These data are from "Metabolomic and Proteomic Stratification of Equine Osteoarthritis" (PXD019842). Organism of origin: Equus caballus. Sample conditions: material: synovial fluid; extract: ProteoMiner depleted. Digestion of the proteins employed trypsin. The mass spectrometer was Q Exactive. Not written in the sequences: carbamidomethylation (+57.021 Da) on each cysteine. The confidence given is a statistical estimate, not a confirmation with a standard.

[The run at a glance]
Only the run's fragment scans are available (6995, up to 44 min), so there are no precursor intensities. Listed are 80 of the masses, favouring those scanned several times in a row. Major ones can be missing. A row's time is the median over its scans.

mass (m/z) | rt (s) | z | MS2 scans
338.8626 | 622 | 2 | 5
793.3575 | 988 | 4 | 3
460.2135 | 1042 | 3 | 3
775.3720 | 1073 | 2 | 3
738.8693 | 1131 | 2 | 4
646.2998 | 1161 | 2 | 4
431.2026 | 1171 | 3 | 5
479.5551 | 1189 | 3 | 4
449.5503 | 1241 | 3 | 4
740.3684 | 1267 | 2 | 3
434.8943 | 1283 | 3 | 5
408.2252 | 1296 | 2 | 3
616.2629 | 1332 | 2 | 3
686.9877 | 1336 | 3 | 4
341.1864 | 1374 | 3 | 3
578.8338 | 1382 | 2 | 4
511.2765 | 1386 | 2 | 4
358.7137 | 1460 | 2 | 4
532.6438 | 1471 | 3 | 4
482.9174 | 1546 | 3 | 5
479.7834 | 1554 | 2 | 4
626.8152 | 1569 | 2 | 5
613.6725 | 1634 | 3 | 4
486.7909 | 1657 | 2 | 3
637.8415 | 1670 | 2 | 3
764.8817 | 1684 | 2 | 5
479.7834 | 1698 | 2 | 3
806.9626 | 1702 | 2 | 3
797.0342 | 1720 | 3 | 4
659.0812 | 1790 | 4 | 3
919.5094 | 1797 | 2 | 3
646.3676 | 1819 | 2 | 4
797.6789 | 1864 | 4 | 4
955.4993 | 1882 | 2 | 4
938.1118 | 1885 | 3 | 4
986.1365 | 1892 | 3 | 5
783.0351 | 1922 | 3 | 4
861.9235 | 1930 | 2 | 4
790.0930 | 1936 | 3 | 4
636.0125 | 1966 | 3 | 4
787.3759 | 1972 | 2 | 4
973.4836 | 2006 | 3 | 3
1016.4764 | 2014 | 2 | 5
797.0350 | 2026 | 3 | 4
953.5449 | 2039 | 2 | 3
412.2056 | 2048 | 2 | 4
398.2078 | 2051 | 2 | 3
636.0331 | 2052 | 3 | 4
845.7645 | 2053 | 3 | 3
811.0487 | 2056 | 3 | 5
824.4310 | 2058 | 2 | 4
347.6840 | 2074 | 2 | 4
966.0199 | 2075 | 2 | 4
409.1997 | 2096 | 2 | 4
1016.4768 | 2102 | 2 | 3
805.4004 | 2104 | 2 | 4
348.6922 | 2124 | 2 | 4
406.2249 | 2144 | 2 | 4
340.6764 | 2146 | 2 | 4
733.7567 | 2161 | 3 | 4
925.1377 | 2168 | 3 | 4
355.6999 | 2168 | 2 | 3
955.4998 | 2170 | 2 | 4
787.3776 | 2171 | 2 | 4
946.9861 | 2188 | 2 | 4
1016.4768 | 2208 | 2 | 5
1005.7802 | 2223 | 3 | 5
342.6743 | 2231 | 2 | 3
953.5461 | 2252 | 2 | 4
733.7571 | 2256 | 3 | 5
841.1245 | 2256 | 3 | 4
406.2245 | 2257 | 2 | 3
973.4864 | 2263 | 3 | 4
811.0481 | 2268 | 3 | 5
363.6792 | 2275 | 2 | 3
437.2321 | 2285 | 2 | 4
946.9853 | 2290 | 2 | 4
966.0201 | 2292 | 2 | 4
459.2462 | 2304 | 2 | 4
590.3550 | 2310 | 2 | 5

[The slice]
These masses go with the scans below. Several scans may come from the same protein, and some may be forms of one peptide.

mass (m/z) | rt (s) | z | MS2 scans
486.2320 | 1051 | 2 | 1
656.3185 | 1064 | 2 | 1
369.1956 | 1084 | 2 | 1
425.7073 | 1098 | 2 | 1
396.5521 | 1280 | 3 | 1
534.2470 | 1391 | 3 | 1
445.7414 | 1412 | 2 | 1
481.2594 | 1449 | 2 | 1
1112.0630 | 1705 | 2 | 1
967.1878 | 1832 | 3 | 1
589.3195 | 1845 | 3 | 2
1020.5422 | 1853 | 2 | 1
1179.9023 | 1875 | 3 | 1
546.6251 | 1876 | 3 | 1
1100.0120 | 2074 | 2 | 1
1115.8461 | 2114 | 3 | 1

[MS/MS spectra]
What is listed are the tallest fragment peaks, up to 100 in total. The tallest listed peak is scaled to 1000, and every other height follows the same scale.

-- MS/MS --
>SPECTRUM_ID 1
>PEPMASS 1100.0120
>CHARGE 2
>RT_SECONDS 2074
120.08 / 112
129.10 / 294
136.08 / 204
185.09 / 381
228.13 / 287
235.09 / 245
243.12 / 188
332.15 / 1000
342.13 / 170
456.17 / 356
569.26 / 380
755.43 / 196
Proposed peptide: EIPDENIVNIINIDDCPSE
Confidence: 0.60
Protein: Lipocalin/cytosolic fatty-acid binding domain-containing protein (LOC106781327, A0A9L0T441), if the peptide is right
Peak identities: {"235.09": "y2", "332.15": "y3", "342.13": "int. PDE", "456.17": "int. PDEN", "569.26": "int. PDENI"}

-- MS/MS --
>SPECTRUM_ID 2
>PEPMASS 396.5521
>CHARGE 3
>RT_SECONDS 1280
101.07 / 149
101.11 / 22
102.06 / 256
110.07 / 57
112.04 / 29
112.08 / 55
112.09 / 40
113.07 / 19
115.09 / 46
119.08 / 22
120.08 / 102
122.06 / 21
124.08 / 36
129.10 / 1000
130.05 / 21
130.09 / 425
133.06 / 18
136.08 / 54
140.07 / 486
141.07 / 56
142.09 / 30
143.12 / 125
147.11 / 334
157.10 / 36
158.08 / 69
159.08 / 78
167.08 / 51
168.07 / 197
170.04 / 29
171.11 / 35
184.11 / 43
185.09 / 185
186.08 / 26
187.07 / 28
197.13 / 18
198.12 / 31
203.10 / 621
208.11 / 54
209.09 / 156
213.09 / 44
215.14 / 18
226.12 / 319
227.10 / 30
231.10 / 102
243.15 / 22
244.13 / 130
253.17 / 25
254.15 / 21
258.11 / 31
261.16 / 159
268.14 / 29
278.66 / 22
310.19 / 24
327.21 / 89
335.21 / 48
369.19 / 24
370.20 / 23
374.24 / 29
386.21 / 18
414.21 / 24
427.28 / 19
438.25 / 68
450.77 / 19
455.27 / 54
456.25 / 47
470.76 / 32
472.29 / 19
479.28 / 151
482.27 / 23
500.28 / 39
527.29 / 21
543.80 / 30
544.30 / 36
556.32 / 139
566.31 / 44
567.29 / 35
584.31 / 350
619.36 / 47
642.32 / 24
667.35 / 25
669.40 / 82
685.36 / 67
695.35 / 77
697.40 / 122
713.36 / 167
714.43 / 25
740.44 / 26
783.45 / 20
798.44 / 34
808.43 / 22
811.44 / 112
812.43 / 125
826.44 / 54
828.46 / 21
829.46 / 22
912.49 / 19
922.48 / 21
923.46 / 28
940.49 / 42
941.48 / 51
Proposed peptide: ERKAALQDEK
Confidence: 0.95
Protein: Cytochrome P450 family 4 subfamily B member 1 (A0A5F5PH14)
Peak identities: {"147.11": "y1", "243.15": "b4++", "556.32": "b5", "278.66": "b5++", "669.40": "b6", "335.21": "b6++", "912.49": "b8", "129.10": "y1-H2O", "130.09": "y1-NH3", "268.14": "b2-H2O", "102.06": "a1", "101.07": "imm(Q)", "101.11": "imm(K)", "112.09": "imm(R-NH3)"}

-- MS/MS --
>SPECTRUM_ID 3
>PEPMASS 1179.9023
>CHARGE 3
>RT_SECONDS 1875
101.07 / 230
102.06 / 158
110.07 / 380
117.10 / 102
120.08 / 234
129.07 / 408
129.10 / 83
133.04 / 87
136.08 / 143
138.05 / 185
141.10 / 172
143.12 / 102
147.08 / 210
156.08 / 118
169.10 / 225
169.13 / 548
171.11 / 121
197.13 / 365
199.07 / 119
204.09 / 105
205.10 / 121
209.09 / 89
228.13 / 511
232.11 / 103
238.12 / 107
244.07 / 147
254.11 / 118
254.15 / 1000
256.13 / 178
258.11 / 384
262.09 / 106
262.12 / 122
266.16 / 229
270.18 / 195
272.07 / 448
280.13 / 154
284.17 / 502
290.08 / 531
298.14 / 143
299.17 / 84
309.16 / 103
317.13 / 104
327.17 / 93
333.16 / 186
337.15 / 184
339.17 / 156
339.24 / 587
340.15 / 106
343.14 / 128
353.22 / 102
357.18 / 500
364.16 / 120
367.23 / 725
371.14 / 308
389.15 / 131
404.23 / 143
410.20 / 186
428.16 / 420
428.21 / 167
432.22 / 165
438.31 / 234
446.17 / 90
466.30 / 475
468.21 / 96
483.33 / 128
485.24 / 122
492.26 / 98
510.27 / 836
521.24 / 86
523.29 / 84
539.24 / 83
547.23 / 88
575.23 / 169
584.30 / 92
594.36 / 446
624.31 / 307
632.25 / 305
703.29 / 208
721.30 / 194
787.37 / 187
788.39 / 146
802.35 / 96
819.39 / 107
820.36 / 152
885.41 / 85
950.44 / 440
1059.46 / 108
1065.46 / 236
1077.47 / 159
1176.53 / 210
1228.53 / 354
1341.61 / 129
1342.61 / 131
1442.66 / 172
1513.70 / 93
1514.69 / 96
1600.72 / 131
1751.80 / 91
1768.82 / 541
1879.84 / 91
Proposed peptide: ECVGFGAVQEVPVGLVQPASATLYDYYNPEHK
Confidence: 0.99
Protein: C4a anaphylatoxin (LOC100059239, A0A9L0R7H5)
Peak identities: {"284.17": "y2", "510.27": "y4", "624.31": "y5", "787.37": "y6", "950.44": "y7", "1065.46": "y8", "1228.53": "y9", "1341.61": "y10", "1442.66": "y11", "1513.70": "y12", "1600.72": "y13", "1768.82": "y15", "290.08": "b2", "389.15": "b3", "446.17": "b4", "721.30": "b7", "820.36": "b8", "1077.47": "b10", "1176.53": "b11", "129.10": "y1-H2O", "266.16": "y2-H2O", "492.26": "y4-H2O", "1751.80": "y15-NH3", "1879.84": "y16-NH3", "272.07": "b2-H2O", "371.14": "b3-H2O", "428.16": "b4-H2O", "575.23": "b5-H2O", "632.25": "b6-H2O", "703.29": "b7-H2O", "802.35": "b8-H2O", "1059.46": "b10-H2O", "102.06": "a1", "262.09": "a2", "129.07": "int. GA", "141.10": "int. PA-CO", "143.12": "int. AV-CO", "169.10": "int. PA", "169.13": "int. VP-CO", "171.11": "int. AV", "197.13": "int. VP", "205.10": "int. GF", "228.13": "int. VQ", "238.12": "int. PAS-H2O", "254.15": "int. PVG", "256.13": "int. PAS", "258.11": "int. QE", "262.12": "int. GFG", "270.18": "int. VGL", "299.17": "int. AVQ", "317.13": "int. CVG", "327.17": "int. PASA", "333.16": "int. GFGA", "339.17": "int. VQE-H2O", "353.22": "int. VPVG", "357.18": "int. VQE", "364.16": "int. PEH", "367.23": "int. PVGL", "428.21": "int. AVQE", "466.30": "int. PVGLV", "594.36": "int. PVGLVQ", "101.07": "imm(Q)", "110.07": "imm(H)", "120.08": "imm(F)", "133.04": "imm(C(cam))", "136.08": "imm(Y)", "1342.61": "y10 M+1", "1514.69": "y12 M+1"}

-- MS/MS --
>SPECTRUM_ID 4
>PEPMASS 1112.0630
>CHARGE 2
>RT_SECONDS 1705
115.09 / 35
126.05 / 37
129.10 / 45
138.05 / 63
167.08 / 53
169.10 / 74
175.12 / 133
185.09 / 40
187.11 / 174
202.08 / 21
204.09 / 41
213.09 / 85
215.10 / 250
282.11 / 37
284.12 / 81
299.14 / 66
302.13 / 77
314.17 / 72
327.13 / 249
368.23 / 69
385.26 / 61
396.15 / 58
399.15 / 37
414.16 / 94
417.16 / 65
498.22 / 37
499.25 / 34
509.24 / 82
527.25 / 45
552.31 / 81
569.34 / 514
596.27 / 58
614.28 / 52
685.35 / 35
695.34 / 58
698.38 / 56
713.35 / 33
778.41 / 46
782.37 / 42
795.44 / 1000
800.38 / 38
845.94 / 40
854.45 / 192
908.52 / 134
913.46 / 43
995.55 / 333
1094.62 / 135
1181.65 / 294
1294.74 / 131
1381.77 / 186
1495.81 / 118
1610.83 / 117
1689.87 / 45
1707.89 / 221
Proposed peptide: FLHVVAGADTKGKGGGDPEDPR
Confidence: 0.90
Protein: Proline rich transmembrane protein 1B (PRRT1B, A0A9L0RBY3)
Peak identities: {"175.12": "y1", "913.46": "y19++", "1381.77": "b14", "1495.81": "b16", "1610.83": "b17", "1707.89": "b18", "854.45": "b18++", "596.27": "y5-NH3", "1689.87": "b18-H2O", "845.94": "b18-NH3++", "327.13": "int. GGDP", "399.15": "int. GDPE"}

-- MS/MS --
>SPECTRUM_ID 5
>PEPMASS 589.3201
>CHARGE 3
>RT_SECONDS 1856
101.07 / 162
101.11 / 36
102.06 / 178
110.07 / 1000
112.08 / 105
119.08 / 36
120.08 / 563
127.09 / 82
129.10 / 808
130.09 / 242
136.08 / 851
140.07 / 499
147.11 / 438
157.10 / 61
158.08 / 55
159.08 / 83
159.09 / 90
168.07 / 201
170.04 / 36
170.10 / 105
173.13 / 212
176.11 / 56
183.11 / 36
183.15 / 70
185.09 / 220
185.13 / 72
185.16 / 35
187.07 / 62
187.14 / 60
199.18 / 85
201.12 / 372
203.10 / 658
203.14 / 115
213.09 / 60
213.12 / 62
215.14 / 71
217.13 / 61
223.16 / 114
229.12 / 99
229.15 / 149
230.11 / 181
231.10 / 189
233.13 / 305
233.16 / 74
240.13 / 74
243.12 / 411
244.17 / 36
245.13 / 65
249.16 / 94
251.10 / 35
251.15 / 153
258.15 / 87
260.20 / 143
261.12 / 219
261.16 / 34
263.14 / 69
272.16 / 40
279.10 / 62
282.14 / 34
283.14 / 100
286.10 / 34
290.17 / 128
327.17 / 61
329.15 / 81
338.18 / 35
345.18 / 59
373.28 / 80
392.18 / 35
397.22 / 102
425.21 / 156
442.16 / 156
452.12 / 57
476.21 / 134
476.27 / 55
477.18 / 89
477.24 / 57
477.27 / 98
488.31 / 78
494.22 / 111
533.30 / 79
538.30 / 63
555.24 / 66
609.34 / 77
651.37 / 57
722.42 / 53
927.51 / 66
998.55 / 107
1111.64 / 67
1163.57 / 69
Proposed peptide: TESSIHLALYYDLIK
Confidence: 0.99
Protein: Serpin family F member 1 (SERPINF1, A0A9L0TIY3)
Peak identities: {"147.11": "y1", "260.20": "y2", "373.28": "y3", "187.14": "y3++", "488.31": "y4", "651.37": "y5", "927.51": "y7", "998.55": "y8", "1111.64": "y9", "231.10": "b2", "129.10": "y1-H2O", "130.09": "y1-NH3", "213.09": "b2-H2O", "203.10": "a2", "338.18": "int. SIH", "392.18": "int. YDL", "425.21": "int. SSIH", "442.16": "int. YYD", "555.24": "int. LYYD", "101.11": "imm(K)", "102.06": "imm(E)", "110.07": "imm(H)", "136.08": "imm(Y)"}

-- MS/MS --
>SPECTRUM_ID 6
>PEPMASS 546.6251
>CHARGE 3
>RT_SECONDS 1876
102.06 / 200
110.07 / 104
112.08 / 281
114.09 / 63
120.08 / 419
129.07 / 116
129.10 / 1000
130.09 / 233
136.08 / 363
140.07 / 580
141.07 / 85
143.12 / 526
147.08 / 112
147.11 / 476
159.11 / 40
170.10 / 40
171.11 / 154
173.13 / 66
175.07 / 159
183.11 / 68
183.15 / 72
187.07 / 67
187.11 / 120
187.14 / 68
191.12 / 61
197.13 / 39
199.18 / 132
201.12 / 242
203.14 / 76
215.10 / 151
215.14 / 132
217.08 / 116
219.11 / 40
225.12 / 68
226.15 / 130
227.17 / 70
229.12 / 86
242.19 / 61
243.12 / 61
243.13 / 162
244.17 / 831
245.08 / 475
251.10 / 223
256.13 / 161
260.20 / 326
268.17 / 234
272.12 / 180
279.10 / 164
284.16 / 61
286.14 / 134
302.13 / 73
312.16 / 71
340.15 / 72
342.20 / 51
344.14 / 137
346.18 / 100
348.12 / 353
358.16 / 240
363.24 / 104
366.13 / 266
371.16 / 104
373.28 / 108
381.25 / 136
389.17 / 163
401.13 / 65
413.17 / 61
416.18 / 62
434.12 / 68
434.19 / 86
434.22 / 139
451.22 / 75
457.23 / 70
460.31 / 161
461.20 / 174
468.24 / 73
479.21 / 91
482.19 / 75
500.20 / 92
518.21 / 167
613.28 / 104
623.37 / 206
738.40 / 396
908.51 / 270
Proposed peptide: SSVDELVGIDYSLLK
Confidence: 0.99
Protein: Phospholipid transfer protein (PLTP, F7CR03)
Peak identities: {"147.11": "y1", "260.20": "y2", "373.28": "y3", "187.14": "y3++", "460.31": "y4", "623.37": "y5", "738.40": "y6", "908.51": "y8", "175.07": "b2", "389.17": "b4", "518.21": "b5", "129.10": "y1-H2O", "130.09": "y1-NH3", "242.19": "y2-H2O", "256.13": "b3-H2O", "371.16": "b4-H2O", "500.20": "b5-H2O", "613.28": "b6-H2O", "147.08": "a2", "286.14": "int. GID", "302.13": "int. SVD", "340.15": "int. DEL-H2O", "342.20": "int. ELV", "344.14": "int. VDE", "348.12": "int. DYS-H2O", "358.16": "int. DEL", "366.13": "int. DYS", "457.23": "int. VDEL", "479.21": "int. IDYS", "102.06": "imm(E)", "136.08": "imm(Y)"}

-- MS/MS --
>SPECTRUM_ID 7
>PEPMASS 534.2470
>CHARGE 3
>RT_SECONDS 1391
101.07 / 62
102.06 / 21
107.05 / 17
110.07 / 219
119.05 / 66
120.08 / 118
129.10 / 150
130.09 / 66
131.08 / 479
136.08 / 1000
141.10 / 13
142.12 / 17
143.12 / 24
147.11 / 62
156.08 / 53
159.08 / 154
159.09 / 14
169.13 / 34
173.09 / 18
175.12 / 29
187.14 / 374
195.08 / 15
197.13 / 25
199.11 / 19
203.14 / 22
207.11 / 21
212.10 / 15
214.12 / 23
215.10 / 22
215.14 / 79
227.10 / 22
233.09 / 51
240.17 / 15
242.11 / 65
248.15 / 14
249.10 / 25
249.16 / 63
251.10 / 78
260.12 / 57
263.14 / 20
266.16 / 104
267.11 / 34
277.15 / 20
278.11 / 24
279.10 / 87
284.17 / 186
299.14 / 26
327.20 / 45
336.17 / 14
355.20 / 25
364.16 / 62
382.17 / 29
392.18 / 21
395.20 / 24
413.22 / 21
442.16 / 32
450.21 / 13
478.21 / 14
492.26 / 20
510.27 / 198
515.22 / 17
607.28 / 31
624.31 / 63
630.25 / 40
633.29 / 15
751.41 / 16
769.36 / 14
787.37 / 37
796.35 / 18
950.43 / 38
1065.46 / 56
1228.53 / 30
Against scan 3, this peptide measures about 1936.97 Da lighter. The peaks in common include that scan's y2, y4, y5, y6, y7, y8 and y9.
Proposed peptide: SATLYDYYNPEHK
Confidence: 0.99
Protein: C4a anaphylatoxin (LOC100059239, A0A9L0R7H5)
Peak identities: {"147.11": "y1", "284.17": "y2", "413.22": "y3", "207.11": "y3++", "510.27": "y4", "624.31": "y5", "787.37": "y6", "950.43": "y7", "1065.46": "y8", "1228.53": "y9", "159.08": "b2", "260.12": "b3", "129.10": "y1-H2O", "130.09": "y1-NH3", "266.16": "y2-H2O", "395.20": "y3-H2O", "492.26": "y4-H2O", "607.28": "y5-NH3", "769.36": "y6-H2O", "242.11": "b3-H2O", "355.20": "b4-H2O", "633.29": "b6-H2O", "796.35": "b7-H2O", "131.08": "a2", "173.09": "int. AT", "187.14": "int. TL-CO", "197.13": "int. TL-H2O", "199.11": "int. PE-CO", "212.10": "int. NP", "215.14": "int. TL", "227.10": "int. PE", "249.10": "int. EH-H2O", "249.16": "int. LY-CO", "251.10": "int. YD-CO", "267.11": "int. EH", "277.15": "int. LY", "278.11": "int. YN", "279.10": "int. YD", "364.16": "int. PEH", "392.18": "int. LYD", "442.16": "int. YDY", "478.21": "int. NPEH", "102.06": "imm(E)", "110.07": "imm(H)", "136.08": "imm(Y)"}

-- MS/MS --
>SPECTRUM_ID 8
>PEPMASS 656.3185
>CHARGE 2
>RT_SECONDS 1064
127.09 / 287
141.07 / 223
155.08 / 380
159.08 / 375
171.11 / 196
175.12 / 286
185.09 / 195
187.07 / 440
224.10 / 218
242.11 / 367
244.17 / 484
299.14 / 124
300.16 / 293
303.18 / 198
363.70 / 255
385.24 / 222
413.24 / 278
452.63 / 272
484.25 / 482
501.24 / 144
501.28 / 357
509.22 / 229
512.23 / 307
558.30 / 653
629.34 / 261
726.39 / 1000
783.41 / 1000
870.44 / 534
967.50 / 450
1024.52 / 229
Proposed peptide: GETGPSGPAGPTGAR
Confidence: 0.99
Protein: Collagen type I alpha 1 chain (COL1A1, A0A9L0RB71)
Peak identities: {"175.12": "y1", "303.18": "y3", "501.28": "y5", "558.30": "y6", "629.34": "y7", "726.39": "y8", "363.70": "y8++", "783.41": "y9", "870.44": "y10", "967.50": "y11", "484.25": "y11++", "1024.52": "y12", "187.07": "b2", "159.08": "a2", "127.09": "int. GP-CO", "155.08": "int. GP", "185.09": "int. PS", "224.10": "int. GPS-H2O", "242.11": "int. GPS", "299.14": "int. GPSG"}

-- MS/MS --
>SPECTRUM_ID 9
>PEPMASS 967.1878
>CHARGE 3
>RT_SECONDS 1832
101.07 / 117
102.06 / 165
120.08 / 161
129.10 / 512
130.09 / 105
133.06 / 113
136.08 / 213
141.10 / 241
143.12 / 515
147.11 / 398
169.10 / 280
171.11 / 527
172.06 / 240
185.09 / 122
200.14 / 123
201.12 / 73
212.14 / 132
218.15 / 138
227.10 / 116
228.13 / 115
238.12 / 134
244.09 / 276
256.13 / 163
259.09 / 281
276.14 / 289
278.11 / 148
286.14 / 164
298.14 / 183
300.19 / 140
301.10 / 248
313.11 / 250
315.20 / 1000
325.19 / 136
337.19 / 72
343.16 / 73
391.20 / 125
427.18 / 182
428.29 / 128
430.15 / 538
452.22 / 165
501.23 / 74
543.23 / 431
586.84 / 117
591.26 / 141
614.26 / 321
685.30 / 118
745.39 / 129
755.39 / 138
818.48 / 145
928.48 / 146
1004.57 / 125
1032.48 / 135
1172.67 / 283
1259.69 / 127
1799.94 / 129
Proposed peptide: AVDQSVLLM(ox)KPEAELSPASVYNLLPAK
Confidence: 0.90
Protein: Alpha-2-macroglobulin (A2M, F6QAD8)
Peak identities: {"147.11": "y1", "218.15": "y2", "315.20": "y3", "428.29": "y4", "818.48": "y7", "1004.57": "y9", "1172.67": "y11", "586.84": "y11++", "1259.69": "y12", "171.11": "b2", "286.14": "b3", "501.23": "b5", "129.10": "y1-H2O", "130.09": "y1-NH3", "200.14": "y2-H2O", "201.12": "y2-NH3", "143.12": "a2", "238.12": "int. SPA-H2O", "256.13": "int. SPA", "298.14": "int. PEA", "300.19": "int. SVL", "343.16": "int. VDQ", "391.20": "int. YNL", "427.18": "int. PEAE", "101.07": "imm(Q)", "102.06": "imm(E)", "136.08": "imm(Y)"}

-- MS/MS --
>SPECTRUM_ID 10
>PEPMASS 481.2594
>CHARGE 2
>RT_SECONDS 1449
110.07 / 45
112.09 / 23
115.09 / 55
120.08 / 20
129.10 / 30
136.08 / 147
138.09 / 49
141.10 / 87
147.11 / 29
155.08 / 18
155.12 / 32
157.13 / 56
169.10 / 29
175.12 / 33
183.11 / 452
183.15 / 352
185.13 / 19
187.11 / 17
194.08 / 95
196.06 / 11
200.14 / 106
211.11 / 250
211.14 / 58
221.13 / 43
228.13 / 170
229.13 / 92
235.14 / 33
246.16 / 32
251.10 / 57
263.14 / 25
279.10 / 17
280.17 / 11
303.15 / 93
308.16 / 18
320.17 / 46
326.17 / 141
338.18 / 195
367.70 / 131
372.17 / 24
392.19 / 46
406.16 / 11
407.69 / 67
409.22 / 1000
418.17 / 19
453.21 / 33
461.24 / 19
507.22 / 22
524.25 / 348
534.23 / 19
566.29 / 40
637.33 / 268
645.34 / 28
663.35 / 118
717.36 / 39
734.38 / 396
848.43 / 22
Proposed peptide: LNPLDYRA
Confidence: 0.99
Protein: C4a anaphylatoxin (LOC100059239, A0A9L0R7H5)
Peak identities: {"246.16": "y2", "409.22": "y3", "524.25": "y4", "637.33": "y5", "734.38": "y6", "367.70": "y6++", "848.43": "y7", "228.13": "b2", "229.13": "y2-NH3", "392.19": "y3-NH3", "507.22": "y4-NH3", "717.36": "y6-NH3", "211.11": "b2-NH3", "308.16": "b3-NH3", "200.14": "a2", "183.15": "int. PL-CO", "211.14": "int. PL", "251.10": "int. DY-CO", "279.10": "int. DY", "320.17": "int. YR", "326.17": "int. PLD", "645.34": "int. PLDYR", "112.09": "imm(R-NH3)", "136.08": "imm(Y)"}

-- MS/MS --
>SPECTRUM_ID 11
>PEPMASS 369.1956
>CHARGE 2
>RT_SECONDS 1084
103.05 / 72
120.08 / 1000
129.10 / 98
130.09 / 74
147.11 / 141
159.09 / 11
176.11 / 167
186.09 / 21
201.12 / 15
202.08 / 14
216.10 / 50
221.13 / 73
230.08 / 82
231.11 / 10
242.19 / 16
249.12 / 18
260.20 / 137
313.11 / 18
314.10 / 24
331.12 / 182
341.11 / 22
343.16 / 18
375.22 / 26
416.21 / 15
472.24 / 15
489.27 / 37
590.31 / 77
Proposed peptide: AGSDFIK
Confidence: 0.95
Protein: Deoxyribose-phosphate aldolase (DERA, A0A3Q2HI48)
Peak identities: {"147.11": "y1", "260.20": "y2", "216.10": "b3", "331.12": "b4", "129.10": "y1-H2O", "130.09": "y1-NH3", "242.19": "y2-H2O", "313.11": "b4-H2O", "120.08": "imm(F)"}

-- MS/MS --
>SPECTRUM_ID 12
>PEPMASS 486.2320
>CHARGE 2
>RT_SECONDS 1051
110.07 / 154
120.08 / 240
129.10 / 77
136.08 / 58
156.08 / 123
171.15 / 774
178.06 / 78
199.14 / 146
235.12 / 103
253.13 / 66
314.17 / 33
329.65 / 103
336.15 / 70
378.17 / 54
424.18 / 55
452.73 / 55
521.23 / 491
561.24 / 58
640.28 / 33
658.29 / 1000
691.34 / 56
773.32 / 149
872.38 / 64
Proposed peptide: none found

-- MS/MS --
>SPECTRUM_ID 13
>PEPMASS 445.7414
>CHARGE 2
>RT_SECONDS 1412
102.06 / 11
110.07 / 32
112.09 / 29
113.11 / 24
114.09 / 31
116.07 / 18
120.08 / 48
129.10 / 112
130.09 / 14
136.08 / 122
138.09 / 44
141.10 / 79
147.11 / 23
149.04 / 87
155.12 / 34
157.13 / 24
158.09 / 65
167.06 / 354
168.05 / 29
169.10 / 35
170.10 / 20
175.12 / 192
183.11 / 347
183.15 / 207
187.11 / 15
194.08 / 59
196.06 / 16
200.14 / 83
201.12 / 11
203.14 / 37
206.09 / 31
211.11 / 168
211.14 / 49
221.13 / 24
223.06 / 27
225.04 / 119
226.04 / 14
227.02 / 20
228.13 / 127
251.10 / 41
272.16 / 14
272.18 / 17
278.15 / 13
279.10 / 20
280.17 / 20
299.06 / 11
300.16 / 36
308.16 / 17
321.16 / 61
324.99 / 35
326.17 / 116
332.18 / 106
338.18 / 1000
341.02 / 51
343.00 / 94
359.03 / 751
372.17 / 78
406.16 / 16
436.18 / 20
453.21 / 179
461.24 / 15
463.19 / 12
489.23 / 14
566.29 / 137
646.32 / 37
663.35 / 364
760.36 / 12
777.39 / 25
Against scan 10, the neutral mass is about 71.04 Da lighter. The peaks in common include that scan's b2. Shifted by that mass: scan 10's y2 to 175.12 (y1 here), y3 to 338.18 (y2 here), y4 to 453.21 (y3 here), y5 to 566.29 (y4 here), y6 to 663.35 (y5 here).
Proposed peptide: LNPLDYR
Confidence: 0.99
Protein: C4a anaphylatoxin (LOC100059239, A0A9L0R7H5)
Peak identities: {"175.12": "y1", "338.18": "y2", "453.21": "y3", "566.29": "y4", "663.35": "y5", "332.18": "y5++", "777.39": "y6", "228.13": "b2", "158.09": "y1-NH3", "321.16": "y2-NH3", "436.18": "y3-NH3", "646.32": "y5-NH3", "760.36": "y6-NH3", "211.11": "b2-NH3", "308.16": "b3-NH3", "200.14": "a2", "183.15": "int. PL-CO", "211.14": "int. PL", "251.10": "int. DY-CO", "279.10": "int. DY", "326.17": "int. PLD", "489.23": "int. PLDY", "112.09": "imm(R-NH3)", "136.08": "imm(Y)"}

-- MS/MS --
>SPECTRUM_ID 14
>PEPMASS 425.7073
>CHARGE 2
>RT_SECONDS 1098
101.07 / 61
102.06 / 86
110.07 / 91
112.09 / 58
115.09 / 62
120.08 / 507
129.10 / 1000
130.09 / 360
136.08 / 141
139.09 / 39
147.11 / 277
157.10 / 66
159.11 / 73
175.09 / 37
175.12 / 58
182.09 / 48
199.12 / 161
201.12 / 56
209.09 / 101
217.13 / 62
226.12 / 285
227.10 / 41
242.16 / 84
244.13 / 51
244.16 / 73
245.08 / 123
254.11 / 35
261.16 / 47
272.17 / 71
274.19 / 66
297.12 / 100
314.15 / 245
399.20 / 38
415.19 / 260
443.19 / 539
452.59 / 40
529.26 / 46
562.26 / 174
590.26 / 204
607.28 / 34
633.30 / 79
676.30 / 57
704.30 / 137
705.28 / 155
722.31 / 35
Proposed peptide: not identified

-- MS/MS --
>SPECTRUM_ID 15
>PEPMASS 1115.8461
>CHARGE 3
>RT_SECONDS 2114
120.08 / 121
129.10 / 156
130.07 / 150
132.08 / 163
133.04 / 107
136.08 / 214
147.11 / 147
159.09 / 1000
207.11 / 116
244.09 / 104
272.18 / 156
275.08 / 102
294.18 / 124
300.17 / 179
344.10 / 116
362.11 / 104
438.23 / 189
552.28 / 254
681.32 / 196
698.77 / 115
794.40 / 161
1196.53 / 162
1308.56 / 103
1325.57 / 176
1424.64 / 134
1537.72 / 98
Proposed peptide: YADQDQNSICNSLLWLVENCQLENGSFK
Confidence: 0.90
Protein: Complement C5 (C5, A0A9L0RMF3)
Peak identities: {"147.11": "y1", "294.18": "y2", "438.23": "y4", "552.28": "y5", "681.32": "y6", "794.40": "y7", "1196.53": "y10", "1325.57": "y11", "1424.64": "y12", "1537.72": "y13", "129.10": "y1-H2O", "1308.56": "y11-NH3", "207.11": "a2", "244.09": "int. DQ", "272.18": "int. LW-CO", "275.08": "int. CN", "300.17": "int. LW", "344.10": "int. CNS-H2O", "362.11": "int. CNS", "120.08": "imm(F)", "133.04": "imm(C(cam))", "136.08": "imm(Y)", "159.09": "imm(W)"}

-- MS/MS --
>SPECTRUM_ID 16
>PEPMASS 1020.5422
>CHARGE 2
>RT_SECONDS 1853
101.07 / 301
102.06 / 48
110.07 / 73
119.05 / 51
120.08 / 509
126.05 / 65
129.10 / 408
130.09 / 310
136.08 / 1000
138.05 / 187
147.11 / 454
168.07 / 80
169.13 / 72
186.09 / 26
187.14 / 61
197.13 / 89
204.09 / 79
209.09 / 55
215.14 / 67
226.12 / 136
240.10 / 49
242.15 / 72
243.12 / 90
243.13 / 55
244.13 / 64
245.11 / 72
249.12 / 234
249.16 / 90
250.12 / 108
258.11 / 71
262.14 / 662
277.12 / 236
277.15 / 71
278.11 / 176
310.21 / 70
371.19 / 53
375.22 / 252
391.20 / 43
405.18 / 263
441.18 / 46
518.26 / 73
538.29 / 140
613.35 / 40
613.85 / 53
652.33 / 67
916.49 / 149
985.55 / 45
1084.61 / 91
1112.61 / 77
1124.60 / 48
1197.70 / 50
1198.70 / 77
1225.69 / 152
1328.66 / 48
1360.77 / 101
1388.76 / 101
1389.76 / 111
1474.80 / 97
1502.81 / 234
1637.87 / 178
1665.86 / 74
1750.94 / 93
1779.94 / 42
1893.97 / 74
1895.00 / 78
Proposed peptide: FEQLELRPVLYNYLDK
Confidence: 0.99
Protein: C4a anaphylatoxin (LOC100059239, A0A9L0R7H5)
Peak identities: {"147.11": "y1", "262.14": "y2", "375.22": "y3", "538.29": "y4", "652.33": "y5", "1124.60": "y9", "277.12": "b2", "405.18": "b3", "518.26": "b4", "916.49": "b7", "1112.61": "b9", "1225.69": "b10", "613.35": "b10++", "1388.76": "b11", "1502.81": "b12", "1665.86": "b13", "1893.97": "b15", "129.10": "y1-H2O", "130.09": "y1-NH3", "244.13": "y2-H2O", "245.11": "y2-NH3", "249.12": "a2", "1084.61": "a9", "1197.70": "a10", "1360.77": "a11", "1474.80": "a12", "1637.87": "a13", "169.13": "int. PV-CO", "197.13": "int. PV", "215.14": "int. LE-CO", "240.10": "int. EQ-H2O", "242.15": "int. QL", "243.13": "int. LE", "249.16": "int. LY-CO", "250.12": "int. YN-CO", "258.11": "int. EQ", "277.15": "int. LY", "278.11": "int. YN", "310.21": "int. PVL", "371.19": "int. EQL", "391.20": "int. LYN", "441.18": "int. YNY", "101.07": "imm(Q)", "102.06": "imm(E)", "120.08": "imm(F)", "136.08": "imm(Y)", "613.85": "b10++ M+1", "1389.76": "b11 M+1"}

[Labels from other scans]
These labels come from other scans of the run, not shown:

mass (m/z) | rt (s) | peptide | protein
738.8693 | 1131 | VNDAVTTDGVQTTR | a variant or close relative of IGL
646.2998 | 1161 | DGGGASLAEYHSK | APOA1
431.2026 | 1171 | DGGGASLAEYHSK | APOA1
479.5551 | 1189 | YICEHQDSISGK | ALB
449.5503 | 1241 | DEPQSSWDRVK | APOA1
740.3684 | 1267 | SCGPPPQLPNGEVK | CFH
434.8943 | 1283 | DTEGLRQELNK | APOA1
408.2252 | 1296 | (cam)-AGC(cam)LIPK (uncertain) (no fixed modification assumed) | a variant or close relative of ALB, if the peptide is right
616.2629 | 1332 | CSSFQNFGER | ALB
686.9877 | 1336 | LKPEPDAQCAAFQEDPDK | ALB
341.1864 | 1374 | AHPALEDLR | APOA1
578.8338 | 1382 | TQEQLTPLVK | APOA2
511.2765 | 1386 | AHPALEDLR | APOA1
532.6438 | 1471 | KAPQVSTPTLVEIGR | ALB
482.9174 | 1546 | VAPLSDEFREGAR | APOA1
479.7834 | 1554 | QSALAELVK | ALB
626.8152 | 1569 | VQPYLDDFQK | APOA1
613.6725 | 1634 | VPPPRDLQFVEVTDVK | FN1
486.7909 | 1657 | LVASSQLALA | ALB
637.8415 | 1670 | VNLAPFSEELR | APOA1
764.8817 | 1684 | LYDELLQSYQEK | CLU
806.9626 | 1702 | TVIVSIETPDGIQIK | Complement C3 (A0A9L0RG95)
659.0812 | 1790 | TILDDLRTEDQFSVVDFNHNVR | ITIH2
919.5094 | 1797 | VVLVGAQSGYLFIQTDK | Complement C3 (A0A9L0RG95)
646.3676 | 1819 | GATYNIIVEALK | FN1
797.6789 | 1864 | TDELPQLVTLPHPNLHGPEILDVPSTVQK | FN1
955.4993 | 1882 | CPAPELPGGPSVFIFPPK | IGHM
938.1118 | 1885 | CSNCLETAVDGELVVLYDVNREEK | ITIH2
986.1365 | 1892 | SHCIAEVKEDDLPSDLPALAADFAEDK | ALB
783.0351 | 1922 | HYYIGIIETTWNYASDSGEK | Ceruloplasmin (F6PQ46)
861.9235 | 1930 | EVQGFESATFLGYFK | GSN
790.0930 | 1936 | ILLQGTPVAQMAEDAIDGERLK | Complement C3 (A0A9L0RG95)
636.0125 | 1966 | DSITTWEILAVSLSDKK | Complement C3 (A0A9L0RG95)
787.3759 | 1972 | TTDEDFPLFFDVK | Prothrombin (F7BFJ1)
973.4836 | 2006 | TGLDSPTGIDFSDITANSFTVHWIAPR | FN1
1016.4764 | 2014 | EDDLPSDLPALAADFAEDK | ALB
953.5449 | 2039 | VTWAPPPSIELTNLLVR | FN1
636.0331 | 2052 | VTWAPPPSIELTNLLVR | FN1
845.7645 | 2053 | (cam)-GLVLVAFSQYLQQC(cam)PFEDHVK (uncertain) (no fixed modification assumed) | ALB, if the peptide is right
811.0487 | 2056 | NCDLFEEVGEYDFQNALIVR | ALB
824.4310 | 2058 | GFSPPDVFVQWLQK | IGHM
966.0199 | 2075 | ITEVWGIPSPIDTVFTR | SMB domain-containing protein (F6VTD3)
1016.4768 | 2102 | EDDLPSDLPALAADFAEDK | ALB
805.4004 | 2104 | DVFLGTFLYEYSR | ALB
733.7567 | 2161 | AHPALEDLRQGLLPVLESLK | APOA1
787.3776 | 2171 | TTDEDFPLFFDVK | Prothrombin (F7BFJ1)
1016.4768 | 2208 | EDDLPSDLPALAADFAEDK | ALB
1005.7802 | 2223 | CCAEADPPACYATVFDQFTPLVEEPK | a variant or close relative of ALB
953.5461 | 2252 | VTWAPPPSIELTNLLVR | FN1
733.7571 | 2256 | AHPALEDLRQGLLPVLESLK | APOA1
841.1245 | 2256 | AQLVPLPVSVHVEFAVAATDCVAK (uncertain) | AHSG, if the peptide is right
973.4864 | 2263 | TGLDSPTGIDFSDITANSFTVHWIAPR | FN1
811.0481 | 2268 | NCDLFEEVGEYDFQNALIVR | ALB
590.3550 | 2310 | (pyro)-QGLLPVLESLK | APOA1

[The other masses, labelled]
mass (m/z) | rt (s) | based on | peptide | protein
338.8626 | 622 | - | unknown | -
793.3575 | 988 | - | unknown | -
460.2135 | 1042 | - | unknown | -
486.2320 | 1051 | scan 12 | unknown | -
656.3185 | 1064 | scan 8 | GETGPSGPAGPTGAR | COL1A1
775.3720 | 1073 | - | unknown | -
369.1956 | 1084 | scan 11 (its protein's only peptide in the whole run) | AGSDFIK | DERA (rests on one peptide)
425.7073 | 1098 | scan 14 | unknown | -
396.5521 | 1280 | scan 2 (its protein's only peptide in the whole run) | ERKAALQDEK | Cytochrome P450 family 4 subfamily B member 1 (A0A5F5PH14) (rests on one peptide)
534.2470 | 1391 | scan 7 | SATLYDYYNPEHK | C4a anaphylatoxin (A0A9L0R7H5)
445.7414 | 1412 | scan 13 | LNPLDYR | C4a anaphylatoxin (A0A9L0R7H5)
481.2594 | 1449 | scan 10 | LNPLDYRA | C4a anaphylatoxin (A0A9L0R7H5)
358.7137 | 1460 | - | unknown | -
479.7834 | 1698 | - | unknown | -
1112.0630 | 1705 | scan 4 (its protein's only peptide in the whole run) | FLHVVAGADTKGKGGGDPEDPR | PRRT1B (rests on one peptide)
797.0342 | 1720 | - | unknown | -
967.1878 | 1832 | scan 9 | AVDQSVLLM(ox)KPEAELSPASVYNLLPAK | A2M
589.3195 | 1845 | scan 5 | TESSIHLALYYDLIK | SERPINF1
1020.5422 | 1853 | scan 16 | FEQLELRPVLYNYLDK | C4a anaphylatoxin (A0A9L0R7H5)
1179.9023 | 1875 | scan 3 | ECVGFGAVQEVPVGLVQPASATLYDYYNPEHK | C4a anaphylatoxin (A0A9L0R7H5)
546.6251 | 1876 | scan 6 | SSVDELVGIDYSLLK | PLTP
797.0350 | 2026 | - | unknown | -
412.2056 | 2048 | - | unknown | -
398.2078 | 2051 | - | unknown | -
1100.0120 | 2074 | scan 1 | EIPDENIVNIINIDDCPSE (uncertain) | Lipocalin/cytosolic fatty-acid binding domain-containing protein (A0A9L0T441), if the peptide is right
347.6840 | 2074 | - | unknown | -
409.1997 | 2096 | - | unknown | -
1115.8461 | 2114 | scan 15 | YADQDQNSICNSLLWLVENCQLENGSFK | Complement C5 (A0A9L0RMF3)
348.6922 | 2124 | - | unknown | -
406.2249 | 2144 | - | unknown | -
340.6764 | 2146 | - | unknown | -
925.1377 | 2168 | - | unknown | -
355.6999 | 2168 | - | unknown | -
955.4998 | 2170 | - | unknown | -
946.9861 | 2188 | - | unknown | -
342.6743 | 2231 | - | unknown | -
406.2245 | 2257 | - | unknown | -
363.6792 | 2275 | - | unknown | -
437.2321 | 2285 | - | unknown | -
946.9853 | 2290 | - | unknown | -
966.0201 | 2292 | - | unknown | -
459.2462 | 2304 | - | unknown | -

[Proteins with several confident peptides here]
- Scans 3, 7, 10, 13 and 16: 5 peptides of C4a anaphylatoxin (LOC100059239, A0A9L0R7H5). These scans cover residues 846-861, 948-955 and 1534-1565 of its 1744 residues.